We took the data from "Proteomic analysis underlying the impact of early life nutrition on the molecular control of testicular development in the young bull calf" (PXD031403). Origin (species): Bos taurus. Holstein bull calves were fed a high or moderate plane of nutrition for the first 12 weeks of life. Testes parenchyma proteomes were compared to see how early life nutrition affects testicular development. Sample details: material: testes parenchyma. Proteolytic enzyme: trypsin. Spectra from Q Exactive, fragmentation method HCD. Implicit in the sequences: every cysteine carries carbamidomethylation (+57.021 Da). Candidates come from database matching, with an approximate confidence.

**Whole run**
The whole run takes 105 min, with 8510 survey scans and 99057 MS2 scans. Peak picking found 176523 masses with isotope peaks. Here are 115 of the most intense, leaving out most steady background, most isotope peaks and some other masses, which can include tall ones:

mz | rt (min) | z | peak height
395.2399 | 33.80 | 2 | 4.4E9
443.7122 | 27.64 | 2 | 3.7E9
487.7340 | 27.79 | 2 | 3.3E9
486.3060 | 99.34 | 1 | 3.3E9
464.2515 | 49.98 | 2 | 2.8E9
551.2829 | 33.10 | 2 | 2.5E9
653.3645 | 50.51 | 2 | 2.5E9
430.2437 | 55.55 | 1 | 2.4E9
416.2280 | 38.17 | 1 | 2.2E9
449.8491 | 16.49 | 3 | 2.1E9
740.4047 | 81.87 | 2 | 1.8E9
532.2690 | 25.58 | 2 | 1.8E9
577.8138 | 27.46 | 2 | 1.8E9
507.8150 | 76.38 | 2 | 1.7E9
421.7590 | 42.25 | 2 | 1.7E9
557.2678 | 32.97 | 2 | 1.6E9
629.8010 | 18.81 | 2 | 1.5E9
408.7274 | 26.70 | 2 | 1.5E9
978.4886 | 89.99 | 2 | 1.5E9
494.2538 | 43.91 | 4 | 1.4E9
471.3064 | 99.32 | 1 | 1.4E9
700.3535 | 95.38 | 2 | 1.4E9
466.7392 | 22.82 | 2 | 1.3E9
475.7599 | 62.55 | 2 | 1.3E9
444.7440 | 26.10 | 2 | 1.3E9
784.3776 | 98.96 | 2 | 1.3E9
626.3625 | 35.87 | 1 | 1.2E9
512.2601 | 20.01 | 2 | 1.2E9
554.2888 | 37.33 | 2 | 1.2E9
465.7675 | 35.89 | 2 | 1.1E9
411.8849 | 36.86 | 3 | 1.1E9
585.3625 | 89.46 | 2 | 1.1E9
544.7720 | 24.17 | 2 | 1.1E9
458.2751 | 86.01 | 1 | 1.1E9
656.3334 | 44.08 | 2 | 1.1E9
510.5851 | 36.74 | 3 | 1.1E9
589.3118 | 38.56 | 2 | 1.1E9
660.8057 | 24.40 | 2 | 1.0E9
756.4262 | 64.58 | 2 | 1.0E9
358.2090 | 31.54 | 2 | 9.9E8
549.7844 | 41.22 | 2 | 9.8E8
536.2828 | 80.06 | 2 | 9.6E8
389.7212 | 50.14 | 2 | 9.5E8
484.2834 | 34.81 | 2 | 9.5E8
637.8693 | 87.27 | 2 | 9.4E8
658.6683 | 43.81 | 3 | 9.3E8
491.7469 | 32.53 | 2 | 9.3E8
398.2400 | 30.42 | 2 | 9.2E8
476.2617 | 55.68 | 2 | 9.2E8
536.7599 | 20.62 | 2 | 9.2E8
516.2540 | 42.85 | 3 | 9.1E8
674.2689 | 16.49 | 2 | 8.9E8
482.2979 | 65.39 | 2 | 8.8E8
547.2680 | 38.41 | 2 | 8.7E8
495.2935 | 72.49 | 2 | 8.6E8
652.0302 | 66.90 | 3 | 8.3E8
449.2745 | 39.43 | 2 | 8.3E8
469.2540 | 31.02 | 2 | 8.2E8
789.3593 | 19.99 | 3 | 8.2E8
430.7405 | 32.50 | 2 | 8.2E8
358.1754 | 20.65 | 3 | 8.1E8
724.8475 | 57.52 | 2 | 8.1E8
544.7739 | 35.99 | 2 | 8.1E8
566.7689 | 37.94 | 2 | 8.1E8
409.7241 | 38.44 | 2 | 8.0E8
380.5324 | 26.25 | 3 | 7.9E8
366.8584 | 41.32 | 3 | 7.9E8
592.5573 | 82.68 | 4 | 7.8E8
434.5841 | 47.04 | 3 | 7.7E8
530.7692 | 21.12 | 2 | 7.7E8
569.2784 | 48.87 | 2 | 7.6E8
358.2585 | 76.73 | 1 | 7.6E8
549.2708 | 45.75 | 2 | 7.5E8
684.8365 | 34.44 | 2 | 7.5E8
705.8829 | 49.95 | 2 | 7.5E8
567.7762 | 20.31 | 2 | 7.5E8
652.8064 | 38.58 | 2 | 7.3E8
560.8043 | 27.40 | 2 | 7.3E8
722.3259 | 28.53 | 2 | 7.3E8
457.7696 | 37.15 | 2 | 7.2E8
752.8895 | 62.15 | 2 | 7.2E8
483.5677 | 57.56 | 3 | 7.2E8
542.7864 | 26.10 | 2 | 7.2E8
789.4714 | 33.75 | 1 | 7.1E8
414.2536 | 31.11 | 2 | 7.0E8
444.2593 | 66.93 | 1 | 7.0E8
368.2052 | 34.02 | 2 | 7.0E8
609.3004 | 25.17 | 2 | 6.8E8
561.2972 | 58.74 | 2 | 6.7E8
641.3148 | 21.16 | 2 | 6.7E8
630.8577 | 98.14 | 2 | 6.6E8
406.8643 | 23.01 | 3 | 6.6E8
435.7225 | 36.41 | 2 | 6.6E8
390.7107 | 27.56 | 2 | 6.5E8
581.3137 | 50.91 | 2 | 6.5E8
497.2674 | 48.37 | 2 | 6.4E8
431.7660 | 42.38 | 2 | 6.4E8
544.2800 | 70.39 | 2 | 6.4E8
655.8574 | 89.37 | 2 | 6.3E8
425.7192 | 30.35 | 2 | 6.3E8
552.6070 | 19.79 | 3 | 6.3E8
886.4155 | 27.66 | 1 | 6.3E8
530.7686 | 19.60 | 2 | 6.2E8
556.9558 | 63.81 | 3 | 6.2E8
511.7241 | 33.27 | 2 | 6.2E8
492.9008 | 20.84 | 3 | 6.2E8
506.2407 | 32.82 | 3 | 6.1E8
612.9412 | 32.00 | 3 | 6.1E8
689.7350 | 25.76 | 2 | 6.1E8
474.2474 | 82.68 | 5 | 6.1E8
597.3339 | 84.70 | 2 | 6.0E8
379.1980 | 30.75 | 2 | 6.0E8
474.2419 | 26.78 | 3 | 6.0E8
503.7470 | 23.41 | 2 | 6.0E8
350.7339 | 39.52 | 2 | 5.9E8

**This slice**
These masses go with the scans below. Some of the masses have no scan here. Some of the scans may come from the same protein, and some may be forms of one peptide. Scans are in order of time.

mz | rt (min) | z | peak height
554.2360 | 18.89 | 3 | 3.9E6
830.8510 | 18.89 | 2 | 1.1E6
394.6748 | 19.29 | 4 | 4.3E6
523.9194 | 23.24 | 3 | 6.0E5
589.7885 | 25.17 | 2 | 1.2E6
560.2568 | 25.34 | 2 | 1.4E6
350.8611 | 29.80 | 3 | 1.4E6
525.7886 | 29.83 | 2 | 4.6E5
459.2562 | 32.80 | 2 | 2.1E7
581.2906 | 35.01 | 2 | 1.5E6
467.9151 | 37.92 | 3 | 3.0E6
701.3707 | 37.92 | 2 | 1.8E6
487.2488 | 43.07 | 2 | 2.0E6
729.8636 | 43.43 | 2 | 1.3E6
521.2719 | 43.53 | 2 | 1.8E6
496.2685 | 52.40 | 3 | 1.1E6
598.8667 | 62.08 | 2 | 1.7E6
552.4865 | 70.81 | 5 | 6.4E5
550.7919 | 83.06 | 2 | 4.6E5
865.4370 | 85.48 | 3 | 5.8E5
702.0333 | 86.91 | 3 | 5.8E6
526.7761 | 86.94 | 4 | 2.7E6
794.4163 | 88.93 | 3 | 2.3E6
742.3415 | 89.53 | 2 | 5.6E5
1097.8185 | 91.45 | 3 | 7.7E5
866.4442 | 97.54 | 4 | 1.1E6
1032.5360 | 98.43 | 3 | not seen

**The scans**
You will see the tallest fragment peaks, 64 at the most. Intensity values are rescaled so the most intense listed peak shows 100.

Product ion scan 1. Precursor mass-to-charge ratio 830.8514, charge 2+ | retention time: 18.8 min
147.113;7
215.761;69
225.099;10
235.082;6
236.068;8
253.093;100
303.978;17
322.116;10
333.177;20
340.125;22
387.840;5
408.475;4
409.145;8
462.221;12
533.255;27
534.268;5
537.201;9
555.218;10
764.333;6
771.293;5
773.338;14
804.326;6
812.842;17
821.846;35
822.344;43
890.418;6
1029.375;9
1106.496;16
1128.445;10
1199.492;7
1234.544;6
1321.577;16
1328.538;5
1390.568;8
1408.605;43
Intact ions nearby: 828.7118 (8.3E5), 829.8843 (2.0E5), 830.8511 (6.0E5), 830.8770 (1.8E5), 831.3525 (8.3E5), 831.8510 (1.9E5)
First choice: DHSSQSEEEVAEGEK
Assignment confidence: very high
Competing matches: nothing close
From: BCL2/adenovirus E1B 19 kDa protein-interacting protein 3-like (BNIP3L, Q3T013)
Peak identities: 147.113: y1 +K, 333.177: y3 +GE, 462.221: y4 +E, 533.255: y5 +A, 890.418: y8 +EEV, 1106.496: y10 +SE, 1234.544: y11 +Q, 1321.577: y12 +S, 1408.605: y13 +S, 773.338: y14++ +H, 253.093: b2 +DH, 340.125: b3 +S, 555.218: b5 +SQ, 771.293: b7 +SE, 1029.375: b9 +EE, 1128.445: b10 +V, 1199.492: b11 +A, 1328.538: b12 +E, 764.333: y14-H2O++, 235.082: b2-H2O, 322.116: b3-H2O, 409.145: b4-H2O, 537.201: b5-H2O, 225.099: a2, 821.846: precursor-H2O++, 822.344: precursor-NH3++

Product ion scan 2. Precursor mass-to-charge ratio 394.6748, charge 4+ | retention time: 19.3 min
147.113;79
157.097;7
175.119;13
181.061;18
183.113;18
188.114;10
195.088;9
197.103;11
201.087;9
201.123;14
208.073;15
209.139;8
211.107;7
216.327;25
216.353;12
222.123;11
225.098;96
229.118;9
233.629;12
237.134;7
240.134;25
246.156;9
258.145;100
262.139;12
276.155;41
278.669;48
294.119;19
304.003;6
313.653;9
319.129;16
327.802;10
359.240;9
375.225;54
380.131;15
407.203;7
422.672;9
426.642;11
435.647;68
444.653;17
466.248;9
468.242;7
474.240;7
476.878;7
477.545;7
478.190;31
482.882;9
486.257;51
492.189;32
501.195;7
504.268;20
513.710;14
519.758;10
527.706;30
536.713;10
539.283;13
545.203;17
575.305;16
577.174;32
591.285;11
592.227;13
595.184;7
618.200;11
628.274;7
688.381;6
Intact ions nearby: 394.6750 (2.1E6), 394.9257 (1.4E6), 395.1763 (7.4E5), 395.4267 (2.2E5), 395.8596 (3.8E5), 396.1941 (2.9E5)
First choice: AESGGTEEHSSEEVK
Assignment confidence: moderate
Competing matches: AESGGTEEHSSEVEK - very low
The order of two neighbouring residues is in doubt.
From: G protein-coupled receptor 179 (GPR179, E1B9D3), if the peptide is right
Peak identities (first sequence): 147.113: y1 +K, 375.225: y3 +EV, 188.114: y3++, 504.268: y4 +E, 201.087: b2 +AE, 536.713: b11++, 486.257: y4-H2O, 527.706: b11-H2O++, 592.227: b12-H2O++

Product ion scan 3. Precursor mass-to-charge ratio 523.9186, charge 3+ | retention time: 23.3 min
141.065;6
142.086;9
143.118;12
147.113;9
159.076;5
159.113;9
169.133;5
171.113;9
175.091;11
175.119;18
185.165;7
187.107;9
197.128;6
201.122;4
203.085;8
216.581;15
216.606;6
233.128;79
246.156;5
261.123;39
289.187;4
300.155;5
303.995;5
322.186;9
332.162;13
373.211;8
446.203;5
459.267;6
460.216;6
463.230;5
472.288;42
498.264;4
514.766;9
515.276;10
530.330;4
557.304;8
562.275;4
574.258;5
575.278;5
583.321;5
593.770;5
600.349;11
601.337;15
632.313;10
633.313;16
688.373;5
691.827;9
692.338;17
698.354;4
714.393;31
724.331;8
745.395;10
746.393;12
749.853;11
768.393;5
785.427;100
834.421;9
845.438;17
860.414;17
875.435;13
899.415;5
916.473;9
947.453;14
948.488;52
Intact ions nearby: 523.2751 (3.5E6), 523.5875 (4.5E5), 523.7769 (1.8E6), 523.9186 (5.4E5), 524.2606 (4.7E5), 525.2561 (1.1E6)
First choice: ADEERPSVEPSPEK
Assignment confidence: high
Competing matches: nothing close
From: Transcription elongation factor A protein-like 1 (TCEAL1, Q2KIJ9)
Peak identities: 147.113: y1 +K, 373.211: y3 +PE, 187.107: y3++, 692.338: y12++, 749.853: y13++ +D, 159.076: a2

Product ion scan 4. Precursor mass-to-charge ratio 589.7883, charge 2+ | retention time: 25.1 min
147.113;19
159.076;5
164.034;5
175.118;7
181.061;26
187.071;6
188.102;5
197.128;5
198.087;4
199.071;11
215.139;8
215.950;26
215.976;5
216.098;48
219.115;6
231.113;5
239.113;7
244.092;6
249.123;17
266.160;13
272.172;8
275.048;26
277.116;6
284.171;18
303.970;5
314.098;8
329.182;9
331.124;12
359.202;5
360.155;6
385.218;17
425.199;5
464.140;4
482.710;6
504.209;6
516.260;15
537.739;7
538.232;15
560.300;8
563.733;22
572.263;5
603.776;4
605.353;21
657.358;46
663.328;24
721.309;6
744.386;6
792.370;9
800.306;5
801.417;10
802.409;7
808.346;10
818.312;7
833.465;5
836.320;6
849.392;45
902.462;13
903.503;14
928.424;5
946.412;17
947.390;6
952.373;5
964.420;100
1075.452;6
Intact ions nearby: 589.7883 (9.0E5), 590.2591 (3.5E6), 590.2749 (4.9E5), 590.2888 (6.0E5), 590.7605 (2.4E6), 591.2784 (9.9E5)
First choice: EFTGSPPSSAAK
Assignment confidence: very high
Competing matches: nothing close
From: TBC1 domain family member 5 (TBC1D5, F1N3C5)
Peak identities: 147.113: y1 +K, 560.300: y6, 657.358: y7 +P, 329.182: y7++, 744.386: y8 +S, 801.417: y9 +G, 902.462: y10 +T, 277.116: b2 +EF, 516.260: y11-H2O++, 360.155: b3-H2O, 504.209: b5-H2O, 249.123: a2

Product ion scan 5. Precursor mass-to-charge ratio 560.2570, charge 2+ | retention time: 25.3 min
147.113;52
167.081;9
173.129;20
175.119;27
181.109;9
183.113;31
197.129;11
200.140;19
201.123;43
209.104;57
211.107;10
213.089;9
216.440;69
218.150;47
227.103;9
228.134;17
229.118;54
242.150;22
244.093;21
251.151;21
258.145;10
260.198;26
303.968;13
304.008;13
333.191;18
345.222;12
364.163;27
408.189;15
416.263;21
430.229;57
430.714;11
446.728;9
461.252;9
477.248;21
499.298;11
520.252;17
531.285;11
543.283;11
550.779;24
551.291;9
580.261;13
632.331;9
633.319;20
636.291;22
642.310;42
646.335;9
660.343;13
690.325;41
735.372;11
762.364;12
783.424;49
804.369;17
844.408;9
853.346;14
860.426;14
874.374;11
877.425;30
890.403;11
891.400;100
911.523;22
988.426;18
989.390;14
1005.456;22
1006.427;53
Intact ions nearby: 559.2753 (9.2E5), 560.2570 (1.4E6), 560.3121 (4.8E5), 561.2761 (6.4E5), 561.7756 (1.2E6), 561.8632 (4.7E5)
First choice: IDSNGGDQWK
Assignment confidence: very high
Competing matches: nothing close
From: F-box only protein 6 (FBXO6, Q3SX24)
Peak identities: 147.113: y1 +K, 333.191: y2 +W, 461.252: y3 +Q, 690.325: y6 +GGD, 804.369: y7 +N, 891.400: y8 +S, 1006.427: y9 +D, 229.118: b2 +ID, 874.374: y8-NH3, 988.426: y9-H2O, 989.390: y9-NH3, 211.107: b2-H2O, 201.123: a2
Probable second peptide in the scan: HAKPPDVDLK (2+), giving 209.104: b2, 260.198: y2, 646.335: b6, 783.424: y7, 860.426: b8, 911.523: y8

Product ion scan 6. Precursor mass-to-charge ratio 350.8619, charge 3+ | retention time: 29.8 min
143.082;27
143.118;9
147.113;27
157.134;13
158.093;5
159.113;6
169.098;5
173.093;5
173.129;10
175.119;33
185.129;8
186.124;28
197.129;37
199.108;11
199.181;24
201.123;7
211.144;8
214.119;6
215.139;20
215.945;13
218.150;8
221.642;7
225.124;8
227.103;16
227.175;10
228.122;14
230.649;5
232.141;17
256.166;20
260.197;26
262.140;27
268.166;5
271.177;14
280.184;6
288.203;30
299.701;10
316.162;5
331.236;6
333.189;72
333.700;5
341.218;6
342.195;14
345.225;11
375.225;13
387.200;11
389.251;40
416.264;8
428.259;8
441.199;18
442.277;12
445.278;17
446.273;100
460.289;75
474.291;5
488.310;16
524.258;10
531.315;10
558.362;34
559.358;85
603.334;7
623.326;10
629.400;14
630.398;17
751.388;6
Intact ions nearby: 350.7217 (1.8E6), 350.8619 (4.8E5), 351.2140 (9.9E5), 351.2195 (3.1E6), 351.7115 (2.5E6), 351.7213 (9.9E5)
First choice: VSLQVHPDR
Assignment confidence: high
Competing matches: nothing close
From: DnaJ homolog subfamily C member 9 (DNAJC9, A0A3Q1NAY5)
Peak identities: 175.119: y1 +R, 387.200: y3 +PD, 524.258: y4 +H, 623.326: y5 +V, 751.388: y6 +Q, 158.093: y1-NH3, 169.098: b2-H2O, 159.113: a2

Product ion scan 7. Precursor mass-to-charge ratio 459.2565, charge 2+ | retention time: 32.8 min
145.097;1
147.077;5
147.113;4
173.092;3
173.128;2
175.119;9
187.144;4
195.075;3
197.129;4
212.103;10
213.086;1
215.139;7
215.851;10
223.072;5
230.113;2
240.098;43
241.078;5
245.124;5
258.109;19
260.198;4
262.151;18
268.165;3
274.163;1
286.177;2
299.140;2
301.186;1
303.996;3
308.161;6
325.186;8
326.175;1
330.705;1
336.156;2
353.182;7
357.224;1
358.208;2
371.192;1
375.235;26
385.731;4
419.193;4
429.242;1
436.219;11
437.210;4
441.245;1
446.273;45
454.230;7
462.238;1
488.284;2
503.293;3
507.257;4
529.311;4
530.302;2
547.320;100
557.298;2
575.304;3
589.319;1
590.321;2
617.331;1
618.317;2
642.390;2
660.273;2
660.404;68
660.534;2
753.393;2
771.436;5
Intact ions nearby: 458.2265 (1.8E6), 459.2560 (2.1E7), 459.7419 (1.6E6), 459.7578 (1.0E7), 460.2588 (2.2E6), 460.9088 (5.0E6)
First choice: EQITALSR
Assignment confidence: very high
Competing matches: nothing close
From: Dystroglycan 1 (DAG1, O18738)
Peak identities: 175.119: y1 +R, 262.151: y2 +S, 375.235: y3 +L, 446.273: y4 +A, 547.320: y5 +T, 274.163: y5++, 660.404: y6 +I, 330.705: y6++, 258.109: b2 +EQ, 371.192: b3 +I, 245.124: y2-NH3, 357.224: y3-H2O, 358.208: y3-NH3, 429.242: y4-NH3, 529.311: y5-H2O, 642.390: y6-H2O, 771.436: y7-NH3, 385.731: y7-H2O++, 240.098: b2-H2O, 353.182: b3-H2O, 454.230: b4-H2O, 230.113: a2, 145.097: internal TA-CO, 173.092: internal TA, 187.144: internal IT-CO, 197.129: internal IT-H2O, 215.139: internal IT, 268.165: internal ITA-H2O, 286.177: internal ITA

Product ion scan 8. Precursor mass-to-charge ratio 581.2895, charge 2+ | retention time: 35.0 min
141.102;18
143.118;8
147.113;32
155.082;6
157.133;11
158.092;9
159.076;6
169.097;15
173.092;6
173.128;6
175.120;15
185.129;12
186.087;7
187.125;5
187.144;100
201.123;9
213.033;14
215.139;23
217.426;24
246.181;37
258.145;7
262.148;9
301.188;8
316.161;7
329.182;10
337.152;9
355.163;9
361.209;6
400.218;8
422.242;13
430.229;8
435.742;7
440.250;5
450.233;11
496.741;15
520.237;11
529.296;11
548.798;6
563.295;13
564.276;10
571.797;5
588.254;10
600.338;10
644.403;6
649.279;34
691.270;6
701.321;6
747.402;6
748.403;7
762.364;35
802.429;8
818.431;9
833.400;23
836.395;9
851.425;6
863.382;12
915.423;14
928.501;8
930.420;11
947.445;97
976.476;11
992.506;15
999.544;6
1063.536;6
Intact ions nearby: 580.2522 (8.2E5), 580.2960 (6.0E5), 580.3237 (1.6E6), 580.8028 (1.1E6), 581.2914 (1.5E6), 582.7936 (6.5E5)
First choice: TINALEEESR
Assignment confidence: very high
Competing matches: nothing close
From: TIR domain-containing adapter molecule 2 (TICAM2, Q2LGB7)
Peak identities: 175.120: y1 +R, 262.148: y2 +S, 520.237: y4 +EE, 649.279: y5 +E, 762.364: y6 +L, 833.400: y7 +A, 947.445: y8 +N, 215.139: b2 +TI, 329.182: b3 +N, 400.218: b4 +A, 158.092: y1-NH3, 930.420: y8-NH3, 187.144: a2, 301.188: a3, 157.133: internal AL-CO, 185.129: internal AL, 186.087: internal NA

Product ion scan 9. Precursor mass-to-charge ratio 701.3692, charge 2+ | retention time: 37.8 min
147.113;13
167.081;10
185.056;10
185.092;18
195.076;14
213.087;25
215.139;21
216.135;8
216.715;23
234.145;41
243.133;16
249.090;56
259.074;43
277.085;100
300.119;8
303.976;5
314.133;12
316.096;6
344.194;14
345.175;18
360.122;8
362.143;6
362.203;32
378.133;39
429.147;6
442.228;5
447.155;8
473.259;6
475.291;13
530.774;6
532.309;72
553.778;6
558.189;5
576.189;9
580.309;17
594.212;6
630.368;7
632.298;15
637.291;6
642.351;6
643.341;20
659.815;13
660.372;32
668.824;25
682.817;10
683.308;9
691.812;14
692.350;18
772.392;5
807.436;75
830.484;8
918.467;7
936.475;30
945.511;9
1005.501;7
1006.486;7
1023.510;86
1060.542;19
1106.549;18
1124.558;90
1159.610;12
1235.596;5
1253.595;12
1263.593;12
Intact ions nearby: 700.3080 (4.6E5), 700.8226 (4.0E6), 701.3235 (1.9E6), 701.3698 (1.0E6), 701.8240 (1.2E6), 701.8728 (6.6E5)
First choice: ELVDDSINNVRK
Assignment confidence: high
Competing matches: nothing close
From: Protein-L-isoaspartate(D-aspartate) O-methyltransferase (PCMT1, P15246)
Peak identities: 147.113: y1 +K, 630.368: y5, 830.484: y7 +SI, 945.511: y8 +D, 473.259: y8++, 1060.542: y9 +D, 530.774: y9++, 1159.610: y10 +V, 580.309: y10++, 243.133: b2 +EL, 215.139: a2

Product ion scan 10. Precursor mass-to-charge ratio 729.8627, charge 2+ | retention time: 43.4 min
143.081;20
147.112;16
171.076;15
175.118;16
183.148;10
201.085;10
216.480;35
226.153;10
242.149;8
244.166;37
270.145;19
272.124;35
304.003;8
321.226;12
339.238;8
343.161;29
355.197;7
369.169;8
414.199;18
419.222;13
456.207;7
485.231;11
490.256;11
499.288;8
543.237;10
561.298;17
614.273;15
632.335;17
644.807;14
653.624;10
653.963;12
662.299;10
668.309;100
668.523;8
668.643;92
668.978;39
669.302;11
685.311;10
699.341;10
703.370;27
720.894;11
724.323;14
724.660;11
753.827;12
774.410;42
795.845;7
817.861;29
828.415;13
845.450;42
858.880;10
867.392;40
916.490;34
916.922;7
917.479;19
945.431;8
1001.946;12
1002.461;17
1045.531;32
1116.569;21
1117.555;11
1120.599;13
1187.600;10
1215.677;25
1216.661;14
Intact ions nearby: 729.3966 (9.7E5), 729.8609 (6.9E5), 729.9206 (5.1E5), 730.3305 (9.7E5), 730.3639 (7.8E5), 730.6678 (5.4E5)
First choice: AAEAAEAAAAAAAAGSGK
Assignment confidence: very high
Competing matches: nothing close
From: Zinc finger TRAF-type-containing protein 1 (ZFTRAF1, P0DW91)
Peak identities: 147.112: y1 +K, 419.222: y5, 490.256: y6 +A, 561.298: y7 +A, 632.335: y8 +A, 703.370: y9 +A, 774.410: y10 +A, 845.450: y11 +A, 916.490: y12 +A, 1045.531: y13 +E, 1116.569: y14 +A, 1187.600: y15 +A, 143.081: b2 +AA, 272.124: b3 +E, 343.161: b4 +A, 414.199: b5 +A, 543.237: b6 +E, 614.273: b7 +A, 685.311: b8 +A, 828.415: y11-NH3

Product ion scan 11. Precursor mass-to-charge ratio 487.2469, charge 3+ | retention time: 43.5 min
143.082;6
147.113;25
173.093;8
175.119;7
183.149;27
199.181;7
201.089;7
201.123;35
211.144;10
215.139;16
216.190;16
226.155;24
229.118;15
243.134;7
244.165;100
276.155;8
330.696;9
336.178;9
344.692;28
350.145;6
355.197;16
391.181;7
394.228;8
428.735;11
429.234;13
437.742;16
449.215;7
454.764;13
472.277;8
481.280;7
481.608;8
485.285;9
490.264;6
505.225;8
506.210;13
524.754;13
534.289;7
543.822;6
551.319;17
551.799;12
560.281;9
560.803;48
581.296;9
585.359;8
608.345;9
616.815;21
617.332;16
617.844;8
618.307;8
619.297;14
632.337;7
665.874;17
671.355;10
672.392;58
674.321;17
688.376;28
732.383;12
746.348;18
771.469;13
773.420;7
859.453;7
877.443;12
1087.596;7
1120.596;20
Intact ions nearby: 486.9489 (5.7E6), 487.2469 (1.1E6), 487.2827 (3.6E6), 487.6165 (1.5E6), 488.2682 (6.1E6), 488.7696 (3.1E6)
First choice: AAEAAEAAAAAAAAGSGK selected as M+1
Assignment confidence: low
Competing matches: nothing close
From: Zinc finger TRAF-type-containing protein 1 (ZFTRAF1, P0DW91), if the peptide is right
Peak identities: 147.113: y1 +K, 490.264: y6, 632.337: y8 +AA, 143.082: b2 +AA

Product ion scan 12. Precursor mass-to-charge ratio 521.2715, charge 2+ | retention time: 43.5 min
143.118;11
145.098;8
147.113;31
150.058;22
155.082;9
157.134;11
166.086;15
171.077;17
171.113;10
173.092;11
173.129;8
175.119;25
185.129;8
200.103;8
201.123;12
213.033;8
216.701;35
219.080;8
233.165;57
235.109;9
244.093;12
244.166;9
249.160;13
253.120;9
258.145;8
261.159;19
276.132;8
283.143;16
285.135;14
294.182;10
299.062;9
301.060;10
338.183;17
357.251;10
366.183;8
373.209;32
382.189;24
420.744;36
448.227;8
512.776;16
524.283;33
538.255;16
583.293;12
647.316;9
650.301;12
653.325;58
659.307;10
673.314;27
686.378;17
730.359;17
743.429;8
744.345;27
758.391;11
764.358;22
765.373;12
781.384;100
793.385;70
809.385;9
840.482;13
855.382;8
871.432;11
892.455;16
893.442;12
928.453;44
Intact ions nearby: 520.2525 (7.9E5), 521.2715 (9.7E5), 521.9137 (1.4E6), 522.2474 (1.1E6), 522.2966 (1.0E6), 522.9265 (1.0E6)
First choice: IFQESVYR
Assignment confidence: very high
Competing matches: nothing close
From: TIR domain-containing adapter molecule 2 (TICAM2, Q2LGB7)
Peak identities: 175.119: y1 +R, 338.183: y2 +Y, 524.283: y4 +SV, 653.325: y5 +E, 781.384: y6 +Q, 928.453: y7 +F, 261.159: b2 +IF, 764.358: y6-NH3, 382.189: y6-H2O++, 233.165: a2

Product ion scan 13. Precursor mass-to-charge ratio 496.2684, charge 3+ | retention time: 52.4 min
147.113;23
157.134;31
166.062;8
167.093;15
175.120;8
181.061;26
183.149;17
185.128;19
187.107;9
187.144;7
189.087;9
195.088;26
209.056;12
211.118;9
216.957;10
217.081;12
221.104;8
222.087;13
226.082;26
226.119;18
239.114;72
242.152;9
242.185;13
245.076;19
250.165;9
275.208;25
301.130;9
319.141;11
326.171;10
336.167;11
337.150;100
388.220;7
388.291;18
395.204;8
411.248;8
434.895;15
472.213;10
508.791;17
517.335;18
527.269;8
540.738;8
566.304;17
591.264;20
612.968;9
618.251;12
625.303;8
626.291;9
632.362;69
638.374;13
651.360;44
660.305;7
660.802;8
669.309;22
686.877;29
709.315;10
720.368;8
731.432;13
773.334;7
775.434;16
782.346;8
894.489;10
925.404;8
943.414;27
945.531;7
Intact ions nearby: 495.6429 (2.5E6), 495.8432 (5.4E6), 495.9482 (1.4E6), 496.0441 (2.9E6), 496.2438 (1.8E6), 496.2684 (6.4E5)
First choice: SLDPGDIRDELKK selected as M+1
Assignment confidence: very high
Competing matches: nothing close
From: G protein-coupled receptor 179 (GPR179, E1B9D3)
Peak identities: 147.113: y1 +K, 275.208: y2 +K, 388.291: y3 +L, 517.335: y4 +E, 632.362: y5 +D, 508.791: y8++ +DIR, 250.165: y4-H2O++

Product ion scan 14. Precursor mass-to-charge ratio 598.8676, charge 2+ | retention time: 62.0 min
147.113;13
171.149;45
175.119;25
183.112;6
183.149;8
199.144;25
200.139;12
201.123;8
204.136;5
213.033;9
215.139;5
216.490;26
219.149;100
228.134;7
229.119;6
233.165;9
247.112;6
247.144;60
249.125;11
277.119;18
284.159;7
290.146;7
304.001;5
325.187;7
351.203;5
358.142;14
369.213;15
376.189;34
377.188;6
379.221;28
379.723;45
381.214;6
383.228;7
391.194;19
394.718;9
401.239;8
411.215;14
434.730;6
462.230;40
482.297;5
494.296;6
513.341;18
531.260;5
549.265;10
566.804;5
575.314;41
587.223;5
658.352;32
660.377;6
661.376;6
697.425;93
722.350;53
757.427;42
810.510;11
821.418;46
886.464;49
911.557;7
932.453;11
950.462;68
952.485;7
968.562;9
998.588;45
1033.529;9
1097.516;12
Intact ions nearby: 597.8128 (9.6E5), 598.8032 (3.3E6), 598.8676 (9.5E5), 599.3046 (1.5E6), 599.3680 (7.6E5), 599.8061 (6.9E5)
First choice: VVSTLPSPVLGK
Assignment confidence: very high
Competing matches: nothing close
From: Glucocorticoid modulatory element binding protein 2 (GMEB2, E1BNL6)
Peak identities: 147.113: y1 +K, 204.136: y2 +G, 513.341: y5 +PVL, 697.425: y7 +PS, 810.510: y8 +L, 911.557: y9 +T, 998.588: y10 +S, 199.144: b2 +VV, 369.213: b4-H2O, 482.297: b5-H2O, 171.149: a2, 284.159: internal SPV, 381.214: internal PSPV, 401.239: internal VSTL, 494.296: internal PSPVL
Probable second peptide in the scan: VFEVM[Oxidation]LATDR (2+), giving 175.119: y1, 247.144: b2, 290.146: y2, 376.189: b3, 391.194: y3, 462.230: y4, 575.314: y5, 722.350: y6, 821.418: y7, 950.462: y8

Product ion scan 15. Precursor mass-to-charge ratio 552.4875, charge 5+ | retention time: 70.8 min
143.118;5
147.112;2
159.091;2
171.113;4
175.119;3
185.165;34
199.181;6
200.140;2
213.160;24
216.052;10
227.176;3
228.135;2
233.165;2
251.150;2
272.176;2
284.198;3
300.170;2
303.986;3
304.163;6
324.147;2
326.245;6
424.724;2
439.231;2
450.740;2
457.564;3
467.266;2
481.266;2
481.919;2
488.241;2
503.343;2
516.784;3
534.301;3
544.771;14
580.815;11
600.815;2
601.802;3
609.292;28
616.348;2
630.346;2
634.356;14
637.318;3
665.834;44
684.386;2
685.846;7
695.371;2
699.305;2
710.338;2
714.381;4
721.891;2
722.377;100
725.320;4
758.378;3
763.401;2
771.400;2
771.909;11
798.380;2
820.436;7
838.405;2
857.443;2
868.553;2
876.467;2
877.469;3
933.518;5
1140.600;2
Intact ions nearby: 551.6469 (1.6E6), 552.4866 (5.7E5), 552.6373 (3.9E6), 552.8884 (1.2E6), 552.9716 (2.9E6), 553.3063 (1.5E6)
First choice: IFHEALHLAQVEPAVGAHIGDSYQR
Assignment confidence: high
Competing matches: nothing close
From: Haloacid dehalogenase-like hydrolase domain-containing protein 3 (HDHD3, Q5E9D6)
Peak identities: 175.119: y1 +R, 725.320: y6, 838.405: y7 +I, 488.241: y8++ +H, 601.802: y11++ +VGA, 637.318: y12++ +A, 685.846: y13++ +P, 457.564: y13+++, 424.724: b7++, 481.266: b8++ +L, 516.784: b9++ +A, 580.815: b10++ +Q, 630.346: b11++ +V, 233.165: a2

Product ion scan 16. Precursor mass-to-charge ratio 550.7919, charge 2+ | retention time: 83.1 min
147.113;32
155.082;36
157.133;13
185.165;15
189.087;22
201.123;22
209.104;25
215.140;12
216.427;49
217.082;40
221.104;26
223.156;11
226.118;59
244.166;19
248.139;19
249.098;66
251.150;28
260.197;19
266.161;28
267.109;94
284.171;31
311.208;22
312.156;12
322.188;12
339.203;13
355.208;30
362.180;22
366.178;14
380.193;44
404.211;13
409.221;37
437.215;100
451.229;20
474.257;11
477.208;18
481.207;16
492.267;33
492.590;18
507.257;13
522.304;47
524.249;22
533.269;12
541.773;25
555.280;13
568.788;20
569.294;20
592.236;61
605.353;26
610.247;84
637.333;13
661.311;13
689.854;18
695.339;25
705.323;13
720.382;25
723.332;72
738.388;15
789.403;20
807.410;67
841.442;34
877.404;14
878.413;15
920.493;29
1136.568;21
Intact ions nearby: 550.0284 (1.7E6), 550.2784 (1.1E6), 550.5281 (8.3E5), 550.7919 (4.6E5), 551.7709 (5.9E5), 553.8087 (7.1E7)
First choice: unidentified

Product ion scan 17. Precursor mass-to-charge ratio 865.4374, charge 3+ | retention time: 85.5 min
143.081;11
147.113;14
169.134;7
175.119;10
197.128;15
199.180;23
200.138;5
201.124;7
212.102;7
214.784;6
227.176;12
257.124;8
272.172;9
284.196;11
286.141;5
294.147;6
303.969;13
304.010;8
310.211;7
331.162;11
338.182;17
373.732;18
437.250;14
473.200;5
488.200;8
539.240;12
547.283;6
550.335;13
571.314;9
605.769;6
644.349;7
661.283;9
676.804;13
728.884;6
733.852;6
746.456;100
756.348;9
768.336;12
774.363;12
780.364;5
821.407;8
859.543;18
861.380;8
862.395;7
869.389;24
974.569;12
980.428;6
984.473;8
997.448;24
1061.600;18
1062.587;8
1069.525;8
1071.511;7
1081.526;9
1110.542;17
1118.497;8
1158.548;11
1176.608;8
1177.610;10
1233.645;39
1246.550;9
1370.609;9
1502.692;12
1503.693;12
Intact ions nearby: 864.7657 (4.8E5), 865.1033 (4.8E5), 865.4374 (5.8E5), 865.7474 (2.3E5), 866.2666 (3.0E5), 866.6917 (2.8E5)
First choice: AAASSGDTLSEQQLGDSDIPVIVYR selected as M+2
Assignment confidence: very high
Competing matches: nothing close
From: Arf-GAP with Rho-GAP domain, ANK repeat and PH domain-containing protein 1 (ARAP1, A0AAA9SWJ0)
Peak identities: 175.119: y1 +R, 338.182: y2 +Y, 437.250: y3 +V, 550.335: y4 +I, 746.456: y6 +PV, 373.732: y6++, 859.543: y7 +I, 974.569: y8 +D, 1061.600: y9 +S, 1233.645: y11 +GD, 143.081: b2 +AA, 661.283: b8, 774.363: b9 +L, 1118.497: b12 +SEQ, 1246.550: b13 +Q, 756.348: b9-H2O, 169.134: internal PV-CO, 197.128: internal PV, 201.124: internal LS, 257.124: internal QQ, 286.141: internal LGD, 310.211: internal IPV, 473.200: internal SEQQ

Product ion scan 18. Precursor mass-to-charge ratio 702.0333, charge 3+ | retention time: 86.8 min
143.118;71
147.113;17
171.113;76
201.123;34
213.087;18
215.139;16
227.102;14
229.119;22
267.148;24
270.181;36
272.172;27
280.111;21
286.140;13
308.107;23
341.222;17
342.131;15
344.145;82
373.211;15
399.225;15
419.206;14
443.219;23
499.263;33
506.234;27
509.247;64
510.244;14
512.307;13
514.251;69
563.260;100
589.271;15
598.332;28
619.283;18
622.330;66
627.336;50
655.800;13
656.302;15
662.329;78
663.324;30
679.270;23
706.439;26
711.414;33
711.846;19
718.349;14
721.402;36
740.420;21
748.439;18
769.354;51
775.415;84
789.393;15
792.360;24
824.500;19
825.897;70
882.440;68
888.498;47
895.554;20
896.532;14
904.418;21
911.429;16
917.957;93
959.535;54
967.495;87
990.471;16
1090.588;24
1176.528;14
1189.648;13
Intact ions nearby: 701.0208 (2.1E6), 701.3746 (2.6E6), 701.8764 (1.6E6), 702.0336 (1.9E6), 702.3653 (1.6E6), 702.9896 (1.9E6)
First choice: AVVALIDVFHQYSGREGDK
Assignment confidence: very high
Competing matches: nothing close
From: Protein S100-B (S100B, P02638)
Peak identities: 147.113: y1 +K, 911.429: y8, 711.846: y12++, 769.354: y13++ +D, 825.897: y14++ +I, 882.440: y15++ +L, 917.957: y16++ +A, 967.495: y17++ +V, 171.113: b2 +AV, 270.181: b3 +V, 341.222: b4 +A, 143.118: a2

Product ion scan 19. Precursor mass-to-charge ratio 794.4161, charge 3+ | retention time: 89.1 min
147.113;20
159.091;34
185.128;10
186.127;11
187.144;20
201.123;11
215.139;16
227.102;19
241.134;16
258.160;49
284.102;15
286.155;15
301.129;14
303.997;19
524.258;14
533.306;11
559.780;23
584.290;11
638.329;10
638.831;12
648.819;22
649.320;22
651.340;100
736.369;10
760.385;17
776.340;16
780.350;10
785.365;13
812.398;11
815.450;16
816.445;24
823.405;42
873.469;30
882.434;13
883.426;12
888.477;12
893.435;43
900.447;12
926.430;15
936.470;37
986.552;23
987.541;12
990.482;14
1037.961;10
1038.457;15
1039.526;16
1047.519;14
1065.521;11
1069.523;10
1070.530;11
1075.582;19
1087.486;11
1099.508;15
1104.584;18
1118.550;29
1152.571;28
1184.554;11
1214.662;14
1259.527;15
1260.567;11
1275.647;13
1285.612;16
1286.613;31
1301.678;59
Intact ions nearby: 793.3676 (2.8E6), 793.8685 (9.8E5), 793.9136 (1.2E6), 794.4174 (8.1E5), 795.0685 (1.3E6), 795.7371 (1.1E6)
First choice: VM[Oxidation]DTHLVNIQEVILQENLEK
Assignment confidence: high
Competing matches: nothing close
From: TBC1 domain family member 5 (TBC1D5, F1N3C5)
Peak identities: 147.113: y1 +K, 760.385: y6, 873.469: y7 +L, 986.552: y8 +I, 1214.662: y10 +EV, 812.398: b7, 1039.526: b9 +NI, 584.290: b10++ +Q, 648.819: b11++ +E, 649.320: b11++ isotope

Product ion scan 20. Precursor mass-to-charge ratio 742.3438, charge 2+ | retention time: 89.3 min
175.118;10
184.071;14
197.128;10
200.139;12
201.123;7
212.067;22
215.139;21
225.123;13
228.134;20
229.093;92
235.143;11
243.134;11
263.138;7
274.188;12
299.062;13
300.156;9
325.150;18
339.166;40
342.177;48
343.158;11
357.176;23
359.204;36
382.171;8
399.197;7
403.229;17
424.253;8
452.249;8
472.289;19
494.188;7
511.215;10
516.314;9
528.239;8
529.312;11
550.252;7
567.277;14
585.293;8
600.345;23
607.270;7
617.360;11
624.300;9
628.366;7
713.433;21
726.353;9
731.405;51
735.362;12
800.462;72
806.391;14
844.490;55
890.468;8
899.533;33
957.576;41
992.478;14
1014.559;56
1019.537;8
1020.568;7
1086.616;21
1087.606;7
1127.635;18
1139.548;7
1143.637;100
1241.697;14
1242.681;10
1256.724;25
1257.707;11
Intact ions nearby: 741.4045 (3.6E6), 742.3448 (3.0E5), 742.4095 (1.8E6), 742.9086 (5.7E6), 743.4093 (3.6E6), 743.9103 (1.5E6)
First choice: DTQFWAGWYGPR
Assignment confidence: high
Competing matches: nothing close
From: F-box only protein 6 (FBXO6, Q3SX24)
Peak identities: 175.118: y1 +R, 735.362: y6, 806.391: y7 +A, 992.478: y8 +W, 1139.548: y9 +F
Probable second peptide in the scan: ELNLDVSIQLPSR (2+), giving 243.134: b2, 357.176: b3, 359.204: y3, 472.289: y4, 585.293: b5, 600.345: y5, 713.433: y6, 800.462: y7, 899.533: y8, 1014.559: y9, 1241.697: y11

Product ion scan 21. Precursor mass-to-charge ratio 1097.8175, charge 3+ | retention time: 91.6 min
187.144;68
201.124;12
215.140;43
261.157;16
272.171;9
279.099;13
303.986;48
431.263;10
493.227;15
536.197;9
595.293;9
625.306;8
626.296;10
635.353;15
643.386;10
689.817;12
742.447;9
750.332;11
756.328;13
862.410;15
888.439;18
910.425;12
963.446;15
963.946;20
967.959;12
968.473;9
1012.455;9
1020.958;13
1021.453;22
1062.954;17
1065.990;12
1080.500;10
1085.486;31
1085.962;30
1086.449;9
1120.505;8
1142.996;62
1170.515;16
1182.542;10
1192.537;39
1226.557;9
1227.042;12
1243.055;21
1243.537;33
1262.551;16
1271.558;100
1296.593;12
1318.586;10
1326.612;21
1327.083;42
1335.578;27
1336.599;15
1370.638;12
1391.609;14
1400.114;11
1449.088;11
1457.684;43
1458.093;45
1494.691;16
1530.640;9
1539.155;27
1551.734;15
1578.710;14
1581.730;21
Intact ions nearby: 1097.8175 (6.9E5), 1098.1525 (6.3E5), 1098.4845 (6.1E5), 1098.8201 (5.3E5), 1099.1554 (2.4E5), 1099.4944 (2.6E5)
First choice: TLYDEQGTVDEDSDVLSQDRDWEAYWR
Assignment confidence: very high
Competing matches: nothing close
From: DnaJ homolog subfamily C member 9 (DNAJC9, A0A3Q1NAY5)
Peak identities: 595.293: y4, 910.425: y6 +WE, 1296.593: y9 +DRD, 756.328: y11++ +SQ, 862.410: y13++ +VL, 963.446: y15++ +SD, 1020.958: y16++ +D, 1085.486: y17++ +E, 1142.996: y18++ +D, 1192.537: y19++ +V, 1243.055: y20++ +T, 1271.558: y21++ +G, 1335.578: y22++ +Q, 1400.114: y23++ +E, 1539.155: y25++ +YD, 215.140: b2 +TL, 493.227: b4 +YD, 750.332: b6 +EQ, 1012.455: y16-NH3++, 1262.551: y21-H2O++, 1327.083: y22-NH3++, 1391.609: y23-NH3++, 1449.088: y24-NH3++, 1530.640: y25-NH3++, 187.144: a2, 201.124: internal TV, 279.099: internal YD, 536.197: internal YDEQ, 963.946: y15++ isotope, 1021.453: y16++ isotope

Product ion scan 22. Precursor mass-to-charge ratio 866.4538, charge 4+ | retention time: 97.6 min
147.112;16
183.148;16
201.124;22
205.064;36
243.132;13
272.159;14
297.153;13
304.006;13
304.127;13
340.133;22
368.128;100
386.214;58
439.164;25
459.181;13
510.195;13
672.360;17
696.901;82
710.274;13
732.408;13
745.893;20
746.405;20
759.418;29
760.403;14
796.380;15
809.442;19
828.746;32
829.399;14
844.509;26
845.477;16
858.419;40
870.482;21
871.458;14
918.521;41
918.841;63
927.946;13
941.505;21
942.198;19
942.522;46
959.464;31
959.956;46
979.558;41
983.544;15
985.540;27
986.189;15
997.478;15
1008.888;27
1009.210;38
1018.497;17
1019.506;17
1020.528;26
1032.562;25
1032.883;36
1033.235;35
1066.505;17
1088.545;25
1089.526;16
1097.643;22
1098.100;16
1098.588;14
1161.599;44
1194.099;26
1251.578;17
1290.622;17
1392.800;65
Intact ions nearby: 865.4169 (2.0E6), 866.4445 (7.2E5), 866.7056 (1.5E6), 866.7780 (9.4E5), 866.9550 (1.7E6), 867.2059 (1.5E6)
First choice: M[Oxidation]GYAAEAPYDAIHVGAAAPVVPQALIDQLKPGGR
Assignment confidence: high
Competing matches: nothing close
From: Protein-L-isoaspartate(D-aspartate) O-methyltransferase (PCMT1, P15246)
Peak identities: 386.214: y4, 870.482: y8, 983.544: y9 +I, 1392.800: y13, 696.901: y13++, 844.509: y16++ +PVV, 979.558: y20++, 1097.643: y22++ +HV, 918.521: y27+++, 942.198: y28+++ +A, 1008.888: y30+++ +AE, 1032.562: y31+++ +A, 205.064: b2 +M[Oxidation]G, 368.128: b3 +Y, 439.164: b4 +A, 510.195: b5 +A, 710.274: b7 +EA, 942.522: y19-NH3++, 304.127: b3-CH4SO, 927.946: b19-H2O++, 340.133: a3

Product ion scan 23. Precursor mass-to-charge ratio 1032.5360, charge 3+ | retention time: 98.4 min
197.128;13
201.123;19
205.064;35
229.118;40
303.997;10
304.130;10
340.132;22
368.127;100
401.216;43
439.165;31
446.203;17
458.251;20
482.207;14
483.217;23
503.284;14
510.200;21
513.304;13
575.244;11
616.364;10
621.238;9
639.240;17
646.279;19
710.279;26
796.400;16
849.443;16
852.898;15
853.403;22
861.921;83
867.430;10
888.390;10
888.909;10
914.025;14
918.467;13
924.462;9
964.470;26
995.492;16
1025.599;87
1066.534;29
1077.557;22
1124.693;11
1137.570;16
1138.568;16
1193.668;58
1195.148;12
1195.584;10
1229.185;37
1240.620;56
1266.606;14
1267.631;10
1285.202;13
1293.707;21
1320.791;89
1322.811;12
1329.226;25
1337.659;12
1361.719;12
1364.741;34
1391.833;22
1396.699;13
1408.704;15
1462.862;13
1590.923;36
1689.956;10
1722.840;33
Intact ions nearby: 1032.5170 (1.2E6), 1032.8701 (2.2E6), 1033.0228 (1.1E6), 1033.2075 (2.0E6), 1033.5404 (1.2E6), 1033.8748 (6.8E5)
Compared with scan 22, this peptide measures about 367.20 Da lighter. The peaks in common include that scan's b2, b3, b4, b5 and b7. Shifted by that mass, divided by the ion's charge: that scan's y8 to 503.284 (y4 here), y13 to 1025.599 (y9 here), y13++ to 513.304 (y9++ here), y22++ to 914.025 (y18++ here).
First choice: M[Oxidation]GYAAEAPYDAIHVGAAAPVVPQALIDQLK
Assignment confidence: very high
Competing matches: nothing close
From: Protein-L-isoaspartate(D-aspartate) O-methyltransferase (PCMT1, P15246)
Peak identities: 503.284: y4, 616.364: y5 +I, 1025.599: y9, 513.304: y9++, 1320.791: y12 +PVV, 1391.833: y13 +A, 1462.862: y14 +A, 1590.923: y16 +GA, 1689.956: y17 +V, 914.025: y18++ +H, 1193.668: y23++, 1229.185: y24++ +A, 1293.707: y25++ +E, 1329.226: y26++ +A, 1364.741: y27++ +A, 205.064: b2 +M[Oxidation]G, 368.127: b3 +Y, 439.165: b4 +A, 510.200: b5 +A, 639.240: b6 +E, 710.279: b7 +A, 852.898: b17++, 888.390: b18++ +A, 1240.620: b25++, 1285.202: y25-NH3++, 304.130: b3-CH4SO, 446.203: b5-CH4SO, 575.244: b6-CH4SO, 621.238: b6-H2O, 340.132: a3, 482.207: a5, 197.128: internal PV, 201.123: internal ID-CO, 229.118: internal ID, 853.403: b17++ isotope

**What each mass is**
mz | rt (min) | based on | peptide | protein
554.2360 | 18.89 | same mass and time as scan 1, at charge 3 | DHSSQSEEEVAEGEK | BNIP3L
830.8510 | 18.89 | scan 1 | DHSSQSEEEVAEGEK | BNIP3L
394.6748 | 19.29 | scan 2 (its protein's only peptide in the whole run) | AESGGTEEHSSEEVK (uncertain) | GPR179, if the peptide is right (rests on one peptide)
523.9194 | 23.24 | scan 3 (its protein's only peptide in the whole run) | ADEERPSVEPSPEK | TCEAL1 (rests on one peptide)
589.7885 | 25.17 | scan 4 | EFTGSPPSSAAK | TBC1D5
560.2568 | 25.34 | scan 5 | IDSNGGDQWK | FBXO6
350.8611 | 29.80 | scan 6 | VSLQVHPDR | DNAJC9
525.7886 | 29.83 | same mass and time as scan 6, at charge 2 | VSLQVHPDR | DNAJC9
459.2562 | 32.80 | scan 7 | EQITALSR | DAG1
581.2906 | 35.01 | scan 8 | TINALEEESR | TICAM2
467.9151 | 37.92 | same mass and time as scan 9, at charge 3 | ELVDDSINNVRK | PCMT1
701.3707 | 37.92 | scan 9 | ELVDDSINNVRK | PCMT1
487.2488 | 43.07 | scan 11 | AAEAAEAAAAAAAAGSGK selected as M+1 (only a guess) | ZFTRAF1, if the peptide is right
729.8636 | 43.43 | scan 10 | AAEAAEAAAAAAAAGSGK | ZFTRAF1
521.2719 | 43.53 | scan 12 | IFQESVYR | TICAM2
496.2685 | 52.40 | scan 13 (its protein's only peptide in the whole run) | SLDPGDIRDELKK selected as M+1 | GPR179 (rests on one peptide)
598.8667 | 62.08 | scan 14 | VVSTLPSPVLGK | GMEB2
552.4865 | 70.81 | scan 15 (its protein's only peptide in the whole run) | IFHEALHLAQVEPAVGAHIGDSYQR | HDHD3 (rests on one peptide)
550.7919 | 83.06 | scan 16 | no label | -
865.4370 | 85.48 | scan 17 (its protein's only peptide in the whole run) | AAASSGDTLSEQQLGDSDIPVIVYR selected as M+2 | ARAP1 (rests on one peptide)
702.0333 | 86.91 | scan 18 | AVVALIDVFHQYSGREGDK | S100B
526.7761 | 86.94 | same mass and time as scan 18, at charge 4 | AVVALIDVFHQYSGREGDK | S100B
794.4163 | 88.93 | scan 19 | VM[Oxidation]DTHLVNIQEVILQENLEK | TBC1D5
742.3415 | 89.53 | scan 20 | DTQFWAGWYGPR | FBXO6
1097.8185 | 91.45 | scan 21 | TLYDEQGTVDEDSDVLSQDRDWEAYWR | DNAJC9
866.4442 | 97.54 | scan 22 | M[Oxidation]GYAAEAPYDAIHVGAAAPVVPQALIDQLKPGGR | PCMT1
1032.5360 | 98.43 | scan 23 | M[Oxidation]GYAAEAPYDAIHVGAAAPVVPQALIDQLK | PCMT1

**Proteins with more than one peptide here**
- Scans 4 and 19: 2 peptides of TBC1 domain family member 5 (TBC1D5, F1N3C5). These scans cover residues 568-579 and 630-649 of its 809 residues.
- Scans 5 and 20: 2 peptides of F-box only protein 6 (FBXO6, Q3SX24). These scans cover residues 96-105 and 231-242 of its 265 residues.
- Scans 6 and 21: 2 peptides of DnaJ homolog subfamily C member 9 (DNAJC9, A0A3Q1NAY5). These scans cover residues 38-46 and 76-102 of its 260 residues.
- Scans 8 and 12: 2 peptides of TIR domain-containing adapter molecule 2 (TICAM2, Q2LGB7). These scans cover residues 188-197 and 206-213 of its 232 residues.
- Scans 9, 22 and 23: 3 peptides of Protein-L-isoaspartate(D-aspartate) O-methyltransferase (PCMT1, P15246). These scans cover residues 114-125 and 145-178 of its 227 residues.